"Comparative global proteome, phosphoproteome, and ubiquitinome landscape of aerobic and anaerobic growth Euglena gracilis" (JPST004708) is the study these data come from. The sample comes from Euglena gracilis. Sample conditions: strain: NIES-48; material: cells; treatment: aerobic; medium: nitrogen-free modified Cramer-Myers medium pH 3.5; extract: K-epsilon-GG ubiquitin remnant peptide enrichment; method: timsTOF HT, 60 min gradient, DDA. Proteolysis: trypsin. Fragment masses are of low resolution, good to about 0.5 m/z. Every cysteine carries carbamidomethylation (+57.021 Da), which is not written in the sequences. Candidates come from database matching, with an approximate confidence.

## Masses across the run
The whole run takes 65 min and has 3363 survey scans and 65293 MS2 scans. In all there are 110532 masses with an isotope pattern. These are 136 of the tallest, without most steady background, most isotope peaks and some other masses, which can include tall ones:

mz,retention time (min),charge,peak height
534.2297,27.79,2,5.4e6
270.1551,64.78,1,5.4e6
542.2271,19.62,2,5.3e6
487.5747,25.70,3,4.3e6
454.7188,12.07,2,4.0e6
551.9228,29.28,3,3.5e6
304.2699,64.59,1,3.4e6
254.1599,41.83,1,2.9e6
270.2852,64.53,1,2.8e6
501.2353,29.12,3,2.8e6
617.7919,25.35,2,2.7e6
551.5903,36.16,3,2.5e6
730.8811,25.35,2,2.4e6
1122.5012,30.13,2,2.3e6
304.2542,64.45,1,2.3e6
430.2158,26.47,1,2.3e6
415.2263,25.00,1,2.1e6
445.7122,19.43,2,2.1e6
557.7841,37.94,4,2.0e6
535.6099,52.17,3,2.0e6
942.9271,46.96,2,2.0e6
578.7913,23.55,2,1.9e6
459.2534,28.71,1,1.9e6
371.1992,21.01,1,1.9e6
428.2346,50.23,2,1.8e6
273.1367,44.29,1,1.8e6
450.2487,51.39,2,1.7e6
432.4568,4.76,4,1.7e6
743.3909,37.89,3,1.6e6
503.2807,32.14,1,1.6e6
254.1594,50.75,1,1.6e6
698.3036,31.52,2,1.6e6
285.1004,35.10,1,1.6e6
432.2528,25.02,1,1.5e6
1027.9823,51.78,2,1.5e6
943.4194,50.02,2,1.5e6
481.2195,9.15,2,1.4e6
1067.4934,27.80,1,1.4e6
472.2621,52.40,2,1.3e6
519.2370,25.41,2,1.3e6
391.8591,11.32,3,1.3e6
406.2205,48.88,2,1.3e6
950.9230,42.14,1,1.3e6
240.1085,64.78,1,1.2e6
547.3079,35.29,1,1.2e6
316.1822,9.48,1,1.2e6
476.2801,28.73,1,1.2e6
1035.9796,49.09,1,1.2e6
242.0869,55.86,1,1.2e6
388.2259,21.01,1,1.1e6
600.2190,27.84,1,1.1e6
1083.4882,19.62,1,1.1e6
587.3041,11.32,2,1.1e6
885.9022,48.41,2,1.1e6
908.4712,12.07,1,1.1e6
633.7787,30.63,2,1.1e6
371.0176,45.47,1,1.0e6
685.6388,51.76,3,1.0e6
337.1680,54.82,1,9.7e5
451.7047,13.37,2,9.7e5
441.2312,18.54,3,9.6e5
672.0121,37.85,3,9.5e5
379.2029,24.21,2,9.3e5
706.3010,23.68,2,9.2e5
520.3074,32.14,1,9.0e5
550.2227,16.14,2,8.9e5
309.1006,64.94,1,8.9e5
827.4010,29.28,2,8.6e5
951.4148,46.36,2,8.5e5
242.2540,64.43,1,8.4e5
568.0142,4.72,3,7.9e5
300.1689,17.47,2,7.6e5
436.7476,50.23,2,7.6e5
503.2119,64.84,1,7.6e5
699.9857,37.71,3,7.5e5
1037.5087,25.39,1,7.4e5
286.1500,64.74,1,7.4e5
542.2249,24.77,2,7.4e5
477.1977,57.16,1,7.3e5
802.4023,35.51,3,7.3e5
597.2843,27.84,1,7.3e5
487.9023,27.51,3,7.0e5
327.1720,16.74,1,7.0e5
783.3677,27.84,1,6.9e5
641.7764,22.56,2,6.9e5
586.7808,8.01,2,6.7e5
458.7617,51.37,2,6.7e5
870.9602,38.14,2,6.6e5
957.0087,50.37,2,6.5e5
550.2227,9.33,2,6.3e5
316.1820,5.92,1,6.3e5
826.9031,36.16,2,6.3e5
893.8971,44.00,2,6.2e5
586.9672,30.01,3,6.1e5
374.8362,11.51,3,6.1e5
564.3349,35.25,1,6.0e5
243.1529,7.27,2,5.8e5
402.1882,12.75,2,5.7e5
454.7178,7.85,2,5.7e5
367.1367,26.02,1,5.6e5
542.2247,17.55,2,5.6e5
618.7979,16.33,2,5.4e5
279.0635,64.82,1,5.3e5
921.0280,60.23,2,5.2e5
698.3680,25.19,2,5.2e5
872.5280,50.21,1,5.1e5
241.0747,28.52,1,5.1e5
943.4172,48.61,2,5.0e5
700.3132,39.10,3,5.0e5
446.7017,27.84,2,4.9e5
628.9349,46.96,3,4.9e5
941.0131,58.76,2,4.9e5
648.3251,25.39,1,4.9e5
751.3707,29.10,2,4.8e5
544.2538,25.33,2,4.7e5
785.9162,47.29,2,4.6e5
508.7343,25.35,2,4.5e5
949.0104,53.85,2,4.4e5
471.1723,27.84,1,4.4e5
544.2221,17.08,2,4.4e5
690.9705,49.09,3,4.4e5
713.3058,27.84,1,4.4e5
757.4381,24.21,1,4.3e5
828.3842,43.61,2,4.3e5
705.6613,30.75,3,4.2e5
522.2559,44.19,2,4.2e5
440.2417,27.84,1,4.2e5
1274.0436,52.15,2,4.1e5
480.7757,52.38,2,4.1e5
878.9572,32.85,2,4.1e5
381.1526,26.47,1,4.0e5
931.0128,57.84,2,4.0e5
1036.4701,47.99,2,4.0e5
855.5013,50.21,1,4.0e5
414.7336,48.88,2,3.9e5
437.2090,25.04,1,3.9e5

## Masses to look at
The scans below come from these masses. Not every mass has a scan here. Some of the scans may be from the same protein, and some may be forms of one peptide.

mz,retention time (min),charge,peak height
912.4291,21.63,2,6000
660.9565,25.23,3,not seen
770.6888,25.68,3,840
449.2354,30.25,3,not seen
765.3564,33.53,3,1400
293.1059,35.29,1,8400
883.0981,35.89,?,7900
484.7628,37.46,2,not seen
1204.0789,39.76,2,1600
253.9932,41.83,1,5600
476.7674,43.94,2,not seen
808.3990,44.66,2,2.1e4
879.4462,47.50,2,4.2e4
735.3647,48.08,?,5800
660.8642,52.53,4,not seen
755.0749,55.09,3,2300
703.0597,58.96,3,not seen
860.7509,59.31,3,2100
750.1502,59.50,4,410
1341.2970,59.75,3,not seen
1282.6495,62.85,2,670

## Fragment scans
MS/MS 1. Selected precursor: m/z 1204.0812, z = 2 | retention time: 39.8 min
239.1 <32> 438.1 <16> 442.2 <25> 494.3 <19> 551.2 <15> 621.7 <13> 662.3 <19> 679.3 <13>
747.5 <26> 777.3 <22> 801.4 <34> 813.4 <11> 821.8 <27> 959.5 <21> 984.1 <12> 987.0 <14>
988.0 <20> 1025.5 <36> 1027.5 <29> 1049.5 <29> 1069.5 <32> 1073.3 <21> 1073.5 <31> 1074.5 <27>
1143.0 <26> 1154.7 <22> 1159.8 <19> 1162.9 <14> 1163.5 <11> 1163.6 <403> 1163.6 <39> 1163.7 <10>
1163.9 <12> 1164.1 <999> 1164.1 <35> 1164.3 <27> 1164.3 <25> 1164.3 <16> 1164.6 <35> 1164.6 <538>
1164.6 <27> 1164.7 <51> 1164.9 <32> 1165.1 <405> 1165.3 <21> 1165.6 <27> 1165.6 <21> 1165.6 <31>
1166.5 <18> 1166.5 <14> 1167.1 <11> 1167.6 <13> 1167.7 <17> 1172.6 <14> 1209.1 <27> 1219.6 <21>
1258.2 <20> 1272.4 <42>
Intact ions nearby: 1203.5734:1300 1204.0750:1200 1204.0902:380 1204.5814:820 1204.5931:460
Explained peaks: -
Top hit: none found

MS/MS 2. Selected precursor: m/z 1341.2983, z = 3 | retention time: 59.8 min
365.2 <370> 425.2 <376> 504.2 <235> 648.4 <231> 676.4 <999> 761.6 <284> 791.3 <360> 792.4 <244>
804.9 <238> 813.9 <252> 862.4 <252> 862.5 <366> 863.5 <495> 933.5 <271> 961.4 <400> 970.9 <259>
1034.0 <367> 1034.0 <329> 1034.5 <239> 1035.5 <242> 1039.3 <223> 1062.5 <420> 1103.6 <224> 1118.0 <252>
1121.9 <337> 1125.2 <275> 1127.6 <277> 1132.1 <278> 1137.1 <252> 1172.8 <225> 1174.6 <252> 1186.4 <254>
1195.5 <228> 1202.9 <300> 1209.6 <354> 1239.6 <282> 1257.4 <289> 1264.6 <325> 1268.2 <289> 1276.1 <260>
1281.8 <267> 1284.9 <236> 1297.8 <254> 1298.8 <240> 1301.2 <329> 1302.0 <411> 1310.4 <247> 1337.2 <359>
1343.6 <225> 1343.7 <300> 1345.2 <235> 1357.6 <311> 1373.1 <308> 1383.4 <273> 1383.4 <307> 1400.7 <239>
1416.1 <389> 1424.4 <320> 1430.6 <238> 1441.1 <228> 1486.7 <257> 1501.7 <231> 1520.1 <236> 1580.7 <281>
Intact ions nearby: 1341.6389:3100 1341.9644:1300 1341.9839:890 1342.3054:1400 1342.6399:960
Explained peaks: 365.2 = y3; 676.4 = y6; 791.3 = y7; 862.5 = y8; 933.5 = y9; 961.4 = b9; 1034.0 = y20^2+; 1034.5 = a10; 1062.5 = b10; 1103.6 = y11; 1174.6 = y12; 1195.5 = b22^2+; 1424.4 = b26^2+; 1580.7 = b30^2+
Top hit: WLGPFSEGSTPSYLTGEFPGDYGWDTAGLAADPITFAK (very likely, 90%)

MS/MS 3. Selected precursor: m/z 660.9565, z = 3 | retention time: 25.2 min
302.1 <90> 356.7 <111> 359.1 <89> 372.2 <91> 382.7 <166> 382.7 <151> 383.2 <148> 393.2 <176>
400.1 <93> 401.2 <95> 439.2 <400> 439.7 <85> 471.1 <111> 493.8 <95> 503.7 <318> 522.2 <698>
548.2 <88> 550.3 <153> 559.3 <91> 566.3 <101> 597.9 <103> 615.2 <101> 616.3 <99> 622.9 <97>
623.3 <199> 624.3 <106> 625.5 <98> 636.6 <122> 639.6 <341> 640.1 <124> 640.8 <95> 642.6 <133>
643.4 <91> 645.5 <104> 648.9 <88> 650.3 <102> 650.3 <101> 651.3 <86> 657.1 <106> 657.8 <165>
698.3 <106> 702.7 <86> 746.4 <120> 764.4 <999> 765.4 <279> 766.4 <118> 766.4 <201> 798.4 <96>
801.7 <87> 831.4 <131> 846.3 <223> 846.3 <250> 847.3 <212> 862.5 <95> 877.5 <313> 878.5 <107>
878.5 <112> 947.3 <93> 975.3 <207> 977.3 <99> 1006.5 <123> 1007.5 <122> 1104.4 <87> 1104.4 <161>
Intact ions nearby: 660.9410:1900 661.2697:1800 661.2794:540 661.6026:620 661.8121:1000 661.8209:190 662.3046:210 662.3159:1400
Explained peaks: 359.1 = b6^2+; 372.2 = a3; 393.2 = y3; 400.1 = b3; 439.2 = y6^2+; 503.7 = y7^2+; 522.2 = y4; 746.4 = y5-18; 764.4 = y5; 765.4 = y5 isotope; 846.3 = b7; 877.5 = y6; 878.5 = y6 isotope; 975.3 = b8; 1006.5 = y7; 1104.4 = b9
Top hit: M[+15.9949]HDTDTEEEIK[+114.0429]EAFR (near certain, 99%)

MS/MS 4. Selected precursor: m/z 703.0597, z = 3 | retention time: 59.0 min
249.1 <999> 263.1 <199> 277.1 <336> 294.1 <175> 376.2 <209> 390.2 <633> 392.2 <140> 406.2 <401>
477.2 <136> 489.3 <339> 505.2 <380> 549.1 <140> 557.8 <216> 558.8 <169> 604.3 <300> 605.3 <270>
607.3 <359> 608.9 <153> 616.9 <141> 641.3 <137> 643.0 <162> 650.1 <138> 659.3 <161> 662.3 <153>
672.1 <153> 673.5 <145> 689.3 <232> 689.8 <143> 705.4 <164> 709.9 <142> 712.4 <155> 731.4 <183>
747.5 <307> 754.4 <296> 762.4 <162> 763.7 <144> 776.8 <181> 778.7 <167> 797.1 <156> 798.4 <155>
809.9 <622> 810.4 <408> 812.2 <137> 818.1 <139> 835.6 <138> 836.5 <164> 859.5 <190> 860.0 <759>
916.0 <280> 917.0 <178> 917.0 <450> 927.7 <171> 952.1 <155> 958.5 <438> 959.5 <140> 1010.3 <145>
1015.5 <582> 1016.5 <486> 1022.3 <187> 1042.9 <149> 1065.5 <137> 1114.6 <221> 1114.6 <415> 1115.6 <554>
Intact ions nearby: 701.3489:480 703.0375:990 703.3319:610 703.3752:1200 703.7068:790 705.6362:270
Explained peaks: 249.1 = a2; 277.1 = b2; 390.2 = b3; 489.3 = b4; 557.8 = y10^2+; 604.3 = b11^2+; 607.3 = y11^2+; 641.3 = y5-18; 659.3 = y5; 689.3 = y12^2+; 731.4 = b6; 754.4 = y6-18; 798.4 = b14^2+; 809.9 = y14^2+; 860.0 = y15^2+; 916.0 = y16^2+; 958.5 = y8; 959.5 = y8 isotope; 1015.5 = y9; 1114.6 = y10
Top hit: LYIVLEYVVGGELFSHLR (near certain, 99%)

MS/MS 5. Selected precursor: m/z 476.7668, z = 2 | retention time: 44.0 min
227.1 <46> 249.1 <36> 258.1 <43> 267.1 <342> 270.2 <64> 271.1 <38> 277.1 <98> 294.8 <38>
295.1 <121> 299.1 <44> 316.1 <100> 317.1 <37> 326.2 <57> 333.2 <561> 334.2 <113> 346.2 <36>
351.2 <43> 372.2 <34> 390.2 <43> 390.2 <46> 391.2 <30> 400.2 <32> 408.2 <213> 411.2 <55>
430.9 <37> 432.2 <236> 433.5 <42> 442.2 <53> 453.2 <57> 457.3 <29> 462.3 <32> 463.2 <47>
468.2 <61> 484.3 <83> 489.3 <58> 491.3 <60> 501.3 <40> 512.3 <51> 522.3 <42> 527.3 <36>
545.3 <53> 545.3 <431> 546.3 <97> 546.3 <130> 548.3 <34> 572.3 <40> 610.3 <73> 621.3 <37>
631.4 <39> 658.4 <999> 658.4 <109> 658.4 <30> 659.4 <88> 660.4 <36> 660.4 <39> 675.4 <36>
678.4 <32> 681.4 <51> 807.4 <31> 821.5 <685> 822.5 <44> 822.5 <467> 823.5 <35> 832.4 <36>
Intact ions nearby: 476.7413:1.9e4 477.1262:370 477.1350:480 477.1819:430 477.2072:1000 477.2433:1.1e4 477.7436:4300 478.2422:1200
Explained peaks: 267.1 = a2; 277.1 = b2-18; 295.1 = b2; 316.1 = y2-17; 333.2 = y2; 390.2 = b3-18; 408.2 = b3; 432.2 = y3; 545.3 = y4; 546.3 = y4 isotope; 658.4 = y5; 821.5 = y6; 822.5 = y6 isotope
Top hit: MYILVWK (near certain, 99%)

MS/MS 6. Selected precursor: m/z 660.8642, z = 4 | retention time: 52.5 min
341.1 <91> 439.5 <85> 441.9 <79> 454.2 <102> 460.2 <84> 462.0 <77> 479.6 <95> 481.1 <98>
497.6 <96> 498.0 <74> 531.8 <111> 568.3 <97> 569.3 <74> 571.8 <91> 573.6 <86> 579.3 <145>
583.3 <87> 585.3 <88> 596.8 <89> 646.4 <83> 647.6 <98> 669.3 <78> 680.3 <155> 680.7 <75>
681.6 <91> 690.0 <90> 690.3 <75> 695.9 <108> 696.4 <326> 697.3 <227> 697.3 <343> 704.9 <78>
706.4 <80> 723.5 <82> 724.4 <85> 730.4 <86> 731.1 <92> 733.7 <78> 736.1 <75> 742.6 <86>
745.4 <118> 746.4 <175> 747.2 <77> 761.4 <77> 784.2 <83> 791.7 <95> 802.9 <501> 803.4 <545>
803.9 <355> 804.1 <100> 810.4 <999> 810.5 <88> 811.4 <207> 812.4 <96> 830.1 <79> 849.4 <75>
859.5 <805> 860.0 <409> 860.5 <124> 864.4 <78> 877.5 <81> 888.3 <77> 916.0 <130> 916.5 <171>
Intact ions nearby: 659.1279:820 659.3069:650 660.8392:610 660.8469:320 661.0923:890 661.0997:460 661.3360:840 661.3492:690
Explained peaks: 454.2 = b4; 583.3 = b5; 669.3 = a6; 680.3 = b6-17; 696.4 = y13^2+; 697.3 = b6; 745.4 = y14^2+; 803.4 = y15^2+; 810.4 = b7; 859.5 = y16^2+; 916.0 = y17^2+
Top hit: DLKPENLLLDVGGHIKITDFGFAK (very likely, 90%)

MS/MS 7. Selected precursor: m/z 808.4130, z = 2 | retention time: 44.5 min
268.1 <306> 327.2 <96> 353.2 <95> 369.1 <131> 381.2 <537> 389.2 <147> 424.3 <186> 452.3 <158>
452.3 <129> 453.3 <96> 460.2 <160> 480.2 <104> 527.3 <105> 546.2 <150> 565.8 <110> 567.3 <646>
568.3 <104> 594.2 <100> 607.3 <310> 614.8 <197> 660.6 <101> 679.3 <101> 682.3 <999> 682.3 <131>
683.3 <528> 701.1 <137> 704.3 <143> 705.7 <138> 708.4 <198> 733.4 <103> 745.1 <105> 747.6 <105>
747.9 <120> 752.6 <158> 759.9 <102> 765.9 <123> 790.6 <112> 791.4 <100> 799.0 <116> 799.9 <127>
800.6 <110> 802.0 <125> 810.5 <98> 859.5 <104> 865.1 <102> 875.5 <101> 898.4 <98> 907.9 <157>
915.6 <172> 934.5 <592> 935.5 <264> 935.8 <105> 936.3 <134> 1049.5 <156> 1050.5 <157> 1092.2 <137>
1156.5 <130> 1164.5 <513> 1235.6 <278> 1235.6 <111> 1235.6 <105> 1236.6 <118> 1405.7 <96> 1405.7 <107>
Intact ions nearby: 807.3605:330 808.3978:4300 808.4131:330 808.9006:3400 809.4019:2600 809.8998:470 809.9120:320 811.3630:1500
Explained peaks: 268.1 = b3; 353.2 = a4; 381.2 = b4; 389.2 = y3; 424.3 = a5; 452.3 = b5; 460.2 = y4; 567.3 = b6; 568.3 = b6 isotope; 607.3 = y5; 682.3 = b7; 708.4 = y6; 759.9 = y14^2+; 934.5 = y8; 935.5 = y8 isotope; 1049.5 = y9; 1156.5 = b11; 1164.5 = y10; 1235.6 = y11; 1405.7 = y13
Top hit: PLGLADDPETFAELK (near certain, 99%)

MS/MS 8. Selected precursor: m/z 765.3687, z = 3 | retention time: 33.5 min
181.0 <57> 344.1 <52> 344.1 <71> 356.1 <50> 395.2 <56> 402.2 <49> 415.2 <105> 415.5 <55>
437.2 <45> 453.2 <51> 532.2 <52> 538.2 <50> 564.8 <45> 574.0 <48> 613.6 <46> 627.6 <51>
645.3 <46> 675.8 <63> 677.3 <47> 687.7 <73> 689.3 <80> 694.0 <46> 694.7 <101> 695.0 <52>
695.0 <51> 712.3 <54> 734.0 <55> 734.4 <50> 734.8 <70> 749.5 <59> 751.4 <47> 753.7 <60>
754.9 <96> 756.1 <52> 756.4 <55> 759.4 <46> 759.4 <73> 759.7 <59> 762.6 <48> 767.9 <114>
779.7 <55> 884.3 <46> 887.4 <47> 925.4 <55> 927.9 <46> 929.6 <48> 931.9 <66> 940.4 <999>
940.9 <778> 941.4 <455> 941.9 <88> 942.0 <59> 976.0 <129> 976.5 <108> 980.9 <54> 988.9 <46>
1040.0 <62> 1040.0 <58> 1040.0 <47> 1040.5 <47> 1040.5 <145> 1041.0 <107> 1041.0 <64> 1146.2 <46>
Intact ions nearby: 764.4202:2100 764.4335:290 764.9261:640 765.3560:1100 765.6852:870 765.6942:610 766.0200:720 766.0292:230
Explained peaks: 344.1 = b3; 395.2 = y3; 415.2 = b4; 532.2 = y4; 734.8 = y13^2+; 887.4 = y8; 940.4 = y18^2+; 976.0 = y19^2+; 1040.5 = y20^2+
Top hit: SQQAPGSAVSLMYSQAGVHYGR (very likely, 90%)

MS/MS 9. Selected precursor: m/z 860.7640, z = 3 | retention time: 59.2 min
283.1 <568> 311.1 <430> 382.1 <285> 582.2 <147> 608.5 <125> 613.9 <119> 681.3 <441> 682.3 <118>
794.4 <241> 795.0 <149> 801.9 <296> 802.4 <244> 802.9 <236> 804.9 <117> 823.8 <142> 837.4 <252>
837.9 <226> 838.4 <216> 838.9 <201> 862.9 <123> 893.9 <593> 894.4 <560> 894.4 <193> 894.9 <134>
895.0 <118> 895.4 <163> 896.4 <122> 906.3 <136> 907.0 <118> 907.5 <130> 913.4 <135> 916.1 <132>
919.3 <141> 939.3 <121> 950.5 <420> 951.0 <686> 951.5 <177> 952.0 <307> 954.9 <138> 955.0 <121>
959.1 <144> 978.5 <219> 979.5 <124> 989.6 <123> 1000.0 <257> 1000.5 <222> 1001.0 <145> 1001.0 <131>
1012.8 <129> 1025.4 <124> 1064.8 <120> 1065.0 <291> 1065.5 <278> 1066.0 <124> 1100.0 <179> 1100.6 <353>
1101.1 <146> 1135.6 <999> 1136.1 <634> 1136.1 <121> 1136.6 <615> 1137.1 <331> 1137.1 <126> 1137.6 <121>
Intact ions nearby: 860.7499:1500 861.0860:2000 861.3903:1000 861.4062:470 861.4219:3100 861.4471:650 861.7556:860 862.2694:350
Explained peaks: 283.1 = a2; 311.1 = b2; 382.1 = b3; 582.2 = b5; 681.3 = b6; 682.3 = b6 isotope; 794.4 = b7; 801.9 = y12^2+; 837.4 = y13^2+; 893.9 = y14^2+; 913.4 = y7; 951.0 = y15^2+; 978.5 = b9; 979.5 = b9 isotope; 1000.0 = y16^2+ or b17-18^2+; 1064.8 = y17^2+; 1065.5 = b18^2+; 1100.6 = y18^2+; 1135.6 = y19^2+
Top hit: FYAAEVILAFEYIHSM[+15.9949]DILYR (near certain, 99%)

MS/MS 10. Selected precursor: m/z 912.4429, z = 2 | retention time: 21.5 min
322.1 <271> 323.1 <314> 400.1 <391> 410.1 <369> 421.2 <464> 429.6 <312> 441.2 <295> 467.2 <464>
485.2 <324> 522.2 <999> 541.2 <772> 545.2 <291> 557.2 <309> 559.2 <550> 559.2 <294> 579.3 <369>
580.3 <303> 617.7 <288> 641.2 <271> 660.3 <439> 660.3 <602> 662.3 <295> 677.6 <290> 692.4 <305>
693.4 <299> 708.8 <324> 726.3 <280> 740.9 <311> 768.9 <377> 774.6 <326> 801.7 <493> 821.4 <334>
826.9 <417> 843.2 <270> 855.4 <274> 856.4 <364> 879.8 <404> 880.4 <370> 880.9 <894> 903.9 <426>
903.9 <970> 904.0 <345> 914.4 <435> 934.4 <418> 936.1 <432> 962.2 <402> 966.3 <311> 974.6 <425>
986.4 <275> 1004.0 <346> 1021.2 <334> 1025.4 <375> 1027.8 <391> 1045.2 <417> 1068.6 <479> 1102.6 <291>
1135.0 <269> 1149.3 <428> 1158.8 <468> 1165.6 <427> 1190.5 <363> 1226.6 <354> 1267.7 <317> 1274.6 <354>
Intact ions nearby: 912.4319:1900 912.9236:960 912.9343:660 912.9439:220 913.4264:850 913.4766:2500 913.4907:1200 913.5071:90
Explained peaks: 322.1 = y2; 421.2 = y3; 522.2 = y4; 541.2 = b6-18; 559.2 = b6; 579.3 = y5; 660.3 = b7; 692.4 = y6; 768.9 = y13^2+; 821.4 = y7; 855.4 = y15^2+; 986.4 = b9-17
Top hit: DGDGTITTK[+114.0429]ELGTVM[+15.9949]R (near certain, 99%)

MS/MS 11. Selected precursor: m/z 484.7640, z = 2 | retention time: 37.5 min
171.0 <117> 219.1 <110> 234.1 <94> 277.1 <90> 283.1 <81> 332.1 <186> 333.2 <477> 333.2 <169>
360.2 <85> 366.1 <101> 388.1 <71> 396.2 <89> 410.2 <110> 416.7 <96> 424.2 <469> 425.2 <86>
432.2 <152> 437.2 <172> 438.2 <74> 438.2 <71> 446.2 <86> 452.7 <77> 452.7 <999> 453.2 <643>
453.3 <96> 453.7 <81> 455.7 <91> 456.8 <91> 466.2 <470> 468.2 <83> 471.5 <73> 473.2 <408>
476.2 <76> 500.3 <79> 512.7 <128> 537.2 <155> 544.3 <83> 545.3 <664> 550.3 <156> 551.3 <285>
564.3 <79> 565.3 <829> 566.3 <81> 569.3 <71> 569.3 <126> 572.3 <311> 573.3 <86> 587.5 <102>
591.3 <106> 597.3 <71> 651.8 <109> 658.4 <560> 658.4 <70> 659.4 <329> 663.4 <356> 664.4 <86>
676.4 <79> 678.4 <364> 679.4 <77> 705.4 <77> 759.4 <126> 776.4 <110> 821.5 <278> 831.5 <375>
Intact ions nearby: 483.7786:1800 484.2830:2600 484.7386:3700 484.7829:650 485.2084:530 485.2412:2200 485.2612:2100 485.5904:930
Relative to scan 5, the neutral mass is about 15.99 Da heavier. The peaks in common include scan 5's y2, y3, y4, y5 and y6. Moved by the same mass: that scan's b3 to 424.2.
Explained peaks: 283.1 = a2; 333.2 = y2; 396.2 = a3; 424.2 = b3; 425.2 = b3 isotope; 432.2 = y3; 537.2 = b4; 545.3 = y4; 658.4 = y5; 821.5 = y6
Top hit: M[+15.9949]YILVWK (very likely, 90%)

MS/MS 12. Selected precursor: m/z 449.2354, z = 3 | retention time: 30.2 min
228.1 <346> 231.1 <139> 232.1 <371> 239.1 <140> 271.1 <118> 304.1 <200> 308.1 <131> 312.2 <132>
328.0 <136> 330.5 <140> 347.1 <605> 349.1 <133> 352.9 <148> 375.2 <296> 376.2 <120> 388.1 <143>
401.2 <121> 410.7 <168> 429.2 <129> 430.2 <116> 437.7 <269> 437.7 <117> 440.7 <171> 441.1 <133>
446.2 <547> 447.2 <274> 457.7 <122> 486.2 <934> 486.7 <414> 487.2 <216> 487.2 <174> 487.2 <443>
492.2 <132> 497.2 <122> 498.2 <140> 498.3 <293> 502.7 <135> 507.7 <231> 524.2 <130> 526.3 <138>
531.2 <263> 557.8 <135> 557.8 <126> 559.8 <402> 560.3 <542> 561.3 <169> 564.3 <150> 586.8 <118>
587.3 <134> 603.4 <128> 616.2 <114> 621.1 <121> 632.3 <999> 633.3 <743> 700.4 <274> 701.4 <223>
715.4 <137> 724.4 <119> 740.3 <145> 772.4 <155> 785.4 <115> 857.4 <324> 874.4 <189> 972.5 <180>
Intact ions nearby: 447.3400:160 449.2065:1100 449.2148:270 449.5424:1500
Explained peaks: 228.1 = b2; 232.1 = y2; 347.1 = y3; 375.2 = b3; 437.7 = y6^2+; 446.2 = y4; 486.2 = y7^2+; 557.8 = b8^2+; 560.3 = y8^2+; 586.8 = b9^2+; 632.3 = y5; 874.4 = y6
Top hit: VQFPK[+114.0429]WVDGR (near certain, 99%)

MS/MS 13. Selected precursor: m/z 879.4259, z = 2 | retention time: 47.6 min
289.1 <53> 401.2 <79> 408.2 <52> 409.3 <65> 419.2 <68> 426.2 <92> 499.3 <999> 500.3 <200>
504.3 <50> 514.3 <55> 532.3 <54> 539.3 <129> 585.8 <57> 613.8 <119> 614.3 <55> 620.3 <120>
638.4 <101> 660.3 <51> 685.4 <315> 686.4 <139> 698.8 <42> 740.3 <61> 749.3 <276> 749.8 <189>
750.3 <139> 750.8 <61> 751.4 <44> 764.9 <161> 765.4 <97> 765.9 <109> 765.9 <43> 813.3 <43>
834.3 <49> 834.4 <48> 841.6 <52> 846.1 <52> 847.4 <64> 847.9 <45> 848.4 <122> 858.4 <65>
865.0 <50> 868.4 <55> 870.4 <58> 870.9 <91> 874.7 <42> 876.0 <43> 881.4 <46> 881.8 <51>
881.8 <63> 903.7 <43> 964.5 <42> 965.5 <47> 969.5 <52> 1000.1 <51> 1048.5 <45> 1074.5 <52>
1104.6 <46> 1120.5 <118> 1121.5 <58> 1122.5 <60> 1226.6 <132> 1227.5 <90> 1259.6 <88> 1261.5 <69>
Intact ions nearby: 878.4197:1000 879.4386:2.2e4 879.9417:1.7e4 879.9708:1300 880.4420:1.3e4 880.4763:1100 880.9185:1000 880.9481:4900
Explained peaks: 289.1 = y2; 401.2 = b4-18; 419.2 = b4; 499.3 = y4; 500.3 = y4 isotope; 504.3 = a5; 514.3 = b5-18; 532.3 = b5; 613.8 = y9^2+; 685.4 = y5; 686.4 = y5 isotope; 698.8 = y11^2+; 749.3 = y12^2+; 848.4 = y6; 870.4 = prec-18^2+; 1048.5 = y8-18; 1226.6 = y9; 1227.5 = y9 isotope; 1259.6 = b10
Top hit: FITGICM[+15.9949]AYWPINR (near certain, 99%)

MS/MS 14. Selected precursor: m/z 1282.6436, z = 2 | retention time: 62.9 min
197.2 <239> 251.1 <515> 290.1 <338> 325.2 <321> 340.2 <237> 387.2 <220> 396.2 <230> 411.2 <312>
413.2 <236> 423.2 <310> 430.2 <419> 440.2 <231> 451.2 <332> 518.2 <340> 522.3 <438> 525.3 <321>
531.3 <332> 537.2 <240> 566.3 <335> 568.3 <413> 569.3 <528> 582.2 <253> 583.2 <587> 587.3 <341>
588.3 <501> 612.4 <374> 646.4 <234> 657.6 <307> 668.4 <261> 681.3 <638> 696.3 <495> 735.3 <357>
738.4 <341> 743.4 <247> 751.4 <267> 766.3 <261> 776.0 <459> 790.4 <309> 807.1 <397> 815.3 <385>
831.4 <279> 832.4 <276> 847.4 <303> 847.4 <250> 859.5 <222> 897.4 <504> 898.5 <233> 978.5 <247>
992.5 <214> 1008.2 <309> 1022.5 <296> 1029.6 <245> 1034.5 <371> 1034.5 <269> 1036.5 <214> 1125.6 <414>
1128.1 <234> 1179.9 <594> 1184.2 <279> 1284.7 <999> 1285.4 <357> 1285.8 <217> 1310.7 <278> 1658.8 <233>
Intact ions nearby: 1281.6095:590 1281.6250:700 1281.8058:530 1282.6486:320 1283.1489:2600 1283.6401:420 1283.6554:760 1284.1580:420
Compared with scan 9, the neutral mass is about 16.00 Da lighter. The peaks in common include that scan's b5, b6 and b9. Shifted by that mass: that scan's y7 to 897.4.
Explained peaks: 451.2 = y3; 582.2 = b5; 681.3 = b6; 766.3 = a7; 897.4 = y7; 898.5 = y7 isotope; 978.5 = b9; 1034.5 = y8; 1125.6 = b10; 1310.7 = y10
Top hit: FYAAEVILAFEYIHSMDILYR (very likely, 90%)

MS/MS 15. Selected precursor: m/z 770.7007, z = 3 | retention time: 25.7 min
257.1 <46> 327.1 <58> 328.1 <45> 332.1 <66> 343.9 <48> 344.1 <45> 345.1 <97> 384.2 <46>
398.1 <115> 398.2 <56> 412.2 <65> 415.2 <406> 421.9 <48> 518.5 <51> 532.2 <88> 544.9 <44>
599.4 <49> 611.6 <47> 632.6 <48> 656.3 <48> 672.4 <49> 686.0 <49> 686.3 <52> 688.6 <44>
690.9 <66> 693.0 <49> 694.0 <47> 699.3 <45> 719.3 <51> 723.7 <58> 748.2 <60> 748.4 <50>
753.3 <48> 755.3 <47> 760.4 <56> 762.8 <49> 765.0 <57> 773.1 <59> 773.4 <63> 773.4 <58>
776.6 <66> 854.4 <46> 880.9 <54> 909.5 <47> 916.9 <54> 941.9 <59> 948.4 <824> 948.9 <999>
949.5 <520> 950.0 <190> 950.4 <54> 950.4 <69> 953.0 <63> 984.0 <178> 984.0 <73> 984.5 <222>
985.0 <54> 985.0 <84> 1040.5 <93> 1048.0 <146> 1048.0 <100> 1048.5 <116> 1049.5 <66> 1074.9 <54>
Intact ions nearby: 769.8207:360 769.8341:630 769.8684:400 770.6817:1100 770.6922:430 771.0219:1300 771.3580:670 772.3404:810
Relative to scan 8, this peptide measures about 16.00 Da heavier. The peaks in common include that scan's b3, b4 and y4.
Explained peaks: 327.1 = b3-17; 344.1 = b3; 345.1 = y6^2+; 398.1 = b4-17; 415.2 = b4; 532.2 = y4; 656.3 = b7; 948.9 = y18^2+; 984.5 = y19^2+; 1048.0 = y20^2+
Top hit: SQQAPGSAVSLM[+15.9949]YSQAGVHYGR (very likely, 90%)

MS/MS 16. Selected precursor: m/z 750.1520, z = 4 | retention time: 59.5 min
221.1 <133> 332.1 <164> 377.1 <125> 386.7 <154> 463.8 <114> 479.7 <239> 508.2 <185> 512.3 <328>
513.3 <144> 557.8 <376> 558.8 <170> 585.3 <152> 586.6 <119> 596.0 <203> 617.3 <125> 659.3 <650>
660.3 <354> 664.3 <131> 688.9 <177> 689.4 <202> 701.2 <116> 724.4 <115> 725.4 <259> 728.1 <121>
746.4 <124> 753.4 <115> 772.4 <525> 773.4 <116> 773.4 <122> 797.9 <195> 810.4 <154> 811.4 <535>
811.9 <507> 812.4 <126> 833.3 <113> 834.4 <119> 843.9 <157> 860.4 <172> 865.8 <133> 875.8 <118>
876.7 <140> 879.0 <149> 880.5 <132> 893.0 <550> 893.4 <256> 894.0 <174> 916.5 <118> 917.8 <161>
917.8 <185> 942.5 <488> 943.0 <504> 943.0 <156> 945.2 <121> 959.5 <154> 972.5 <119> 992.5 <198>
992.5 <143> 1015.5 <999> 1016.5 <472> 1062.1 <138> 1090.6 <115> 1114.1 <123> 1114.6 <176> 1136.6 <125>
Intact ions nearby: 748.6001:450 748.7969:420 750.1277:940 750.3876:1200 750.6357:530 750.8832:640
Relative to scan 4, this peptide measures about 890.42 Da heavier. Shared peaks include scan 4's y5, y9, y10, y10^2+, y12^2+ and y14^2+.
Explained peaks: 221.1 = a2; 377.1 = b3; 386.7 = y6^2+; 479.7 = y8^2+; 508.2 = y9^2+; 512.3 = y4; 513.3 = y4 isotope; 557.8 = y10^2+; 659.3 = y5; 660.3 = y5 isotope; 689.4 = y12^2+; 753.4 = y13^2+; 772.4 = y6; 773.4 = y6 isotope; 810.4 = y14^2+; 811.4 = b13^2+; 893.0 = b14^2+; 943.0 = b15^2+; 992.5 = b16^2+; 1015.5 = y9; 1016.5 = y9 isotope; 1114.6 = y10
Top hit: TFQDDKRLYIVLEYVVGGELFSHLR (near certain, 99%)

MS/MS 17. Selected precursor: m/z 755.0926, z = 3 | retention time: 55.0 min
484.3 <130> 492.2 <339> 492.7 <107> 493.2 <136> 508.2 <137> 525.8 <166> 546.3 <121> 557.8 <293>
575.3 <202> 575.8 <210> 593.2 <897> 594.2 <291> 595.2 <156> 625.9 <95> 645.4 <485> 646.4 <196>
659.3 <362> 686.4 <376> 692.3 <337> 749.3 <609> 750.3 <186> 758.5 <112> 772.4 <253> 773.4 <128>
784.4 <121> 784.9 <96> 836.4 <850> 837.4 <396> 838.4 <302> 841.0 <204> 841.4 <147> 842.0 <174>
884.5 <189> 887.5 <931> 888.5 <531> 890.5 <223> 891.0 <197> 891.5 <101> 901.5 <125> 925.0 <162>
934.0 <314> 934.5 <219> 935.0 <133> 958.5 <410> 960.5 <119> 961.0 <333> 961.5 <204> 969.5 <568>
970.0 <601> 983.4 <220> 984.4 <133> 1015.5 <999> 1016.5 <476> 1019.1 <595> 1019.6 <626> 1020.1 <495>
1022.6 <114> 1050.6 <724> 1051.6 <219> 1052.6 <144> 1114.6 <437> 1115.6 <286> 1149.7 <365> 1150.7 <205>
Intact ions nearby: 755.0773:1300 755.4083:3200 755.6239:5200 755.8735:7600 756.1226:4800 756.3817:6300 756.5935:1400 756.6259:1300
Relative to scan 4, the neutral mass is about 156.10 Da heavier. Shared peaks include scan 4's y5, y8, y9, y10 and y10^2+. Moved by the same mass: that scan's b3 to 546.3 (b4 here), b4 to 645.4 (b5 here), b6 to 887.5 (b7 here).
Explained peaks: 508.2 = y9^2+; 525.8 = b8^2+; 546.3 = b4; 557.8 = y10^2+; 575.8 = b9^2+; 645.4 = b5; 646.4 = b5 isotope; 659.3 = y5; 749.3 = prec-18^3+; 758.5 = b6; 772.4 = y6; 773.4 = y6 isotope; 887.5 = b7; 888.5 = b7 isotope; 901.5 = y7; 958.5 = y8; 1015.5 = y9; 1016.5 = y9 isotope; 1022.6 = a8; 1050.6 = b8; 1051.6 = b8 isotope; 1114.6 = y10; 1115.6 = y10 isotope; 1149.7 = b9; 1150.7 = b9 isotope
Top hit: RLYIVLEYVVGGELFSHLR (near certain, 99%)

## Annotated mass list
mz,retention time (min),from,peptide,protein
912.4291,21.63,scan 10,DGDGTITTK[+114.0429]ELGTVM[+15.9949]R,Calmodulin (P11118)
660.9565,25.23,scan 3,M[+15.9949]HDTDTEEEIK[+114.0429]EAFR,Calmodulin (P11118)
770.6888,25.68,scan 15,SQQAPGSAVSLM[+15.9949]YSQAGVHYGR,pacB
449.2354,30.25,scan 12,VQFPK[+114.0429]WVDGR,EPK2
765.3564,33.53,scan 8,SQQAPGSAVSLMYSQAGVHYGR,pacB
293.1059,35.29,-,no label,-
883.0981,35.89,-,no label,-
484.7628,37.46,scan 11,M[+15.9949]YILVWK,pacB (or a close relative)
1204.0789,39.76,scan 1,no label,-
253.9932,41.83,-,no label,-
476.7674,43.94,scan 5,MYILVWK,pacB (or a close relative)
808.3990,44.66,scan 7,PLGLADDPETFAELK,Chloroplast light-harvesting complex II protein Lhcbm6 (A4QPI3)
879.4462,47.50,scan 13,FITGICM[+15.9949]AYWPINR,pacB (or a close relative)
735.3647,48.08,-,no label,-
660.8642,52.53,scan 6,DLKPENLLLDVGGHIKITDFGFAK,EPK2
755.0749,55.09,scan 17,RLYIVLEYVVGGELFSHLR,EPK2
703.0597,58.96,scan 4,LYIVLEYVVGGELFSHLR,EPK2
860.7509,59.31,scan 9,FYAAEVILAFEYIHSM[+15.9949]DILYR,EPK2
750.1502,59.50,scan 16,TFQDDKRLYIVLEYVVGGELFSHLR,EPK2
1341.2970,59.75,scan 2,WLGPFSEGSTPSYLTGEFPGDYGWDTAGLAADPITFAK,Chloroplast light-harvesting complex II protein Lhcbm6 (A4QPI3)
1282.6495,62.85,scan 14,FYAAEVILAFEYIHSMDILYR,EPK2

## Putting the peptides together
- Scans 2 and 7: 2 peptides of Chloroplast light-harvesting complex II protein Lhcbm6 (A4QPI3, Euglena gracilis). These scans cover residues 30-44 and 130-167 of its 825 residues.
- Scans 3 and 10: 2 peptides of Calmodulin (P11118, Euglena gracilis). These scans cover residues 23-38 and 77-91 of its 149 residues.
- Scans 4, 6, 9, 12, 14, 16 and 17: 6 peptides of cAMP-dependent protein kinase catalytic subunit (EPK2, Q9SXP9, Euglena gracilis). These scans cover residues 88-112, 124-168 and 234-243 of its 336 residues.
- Scans 5, 8, 11, 13 and 15: 3 peptides of Photoactivated adenylate cyclase subunit beta-like protein FB (pacB, P84741, Euglena gracilis). These scans cover residues 1-7, 252-265 and 285-306 of its 859 residues. 2 of the peptides could also come from a close relative.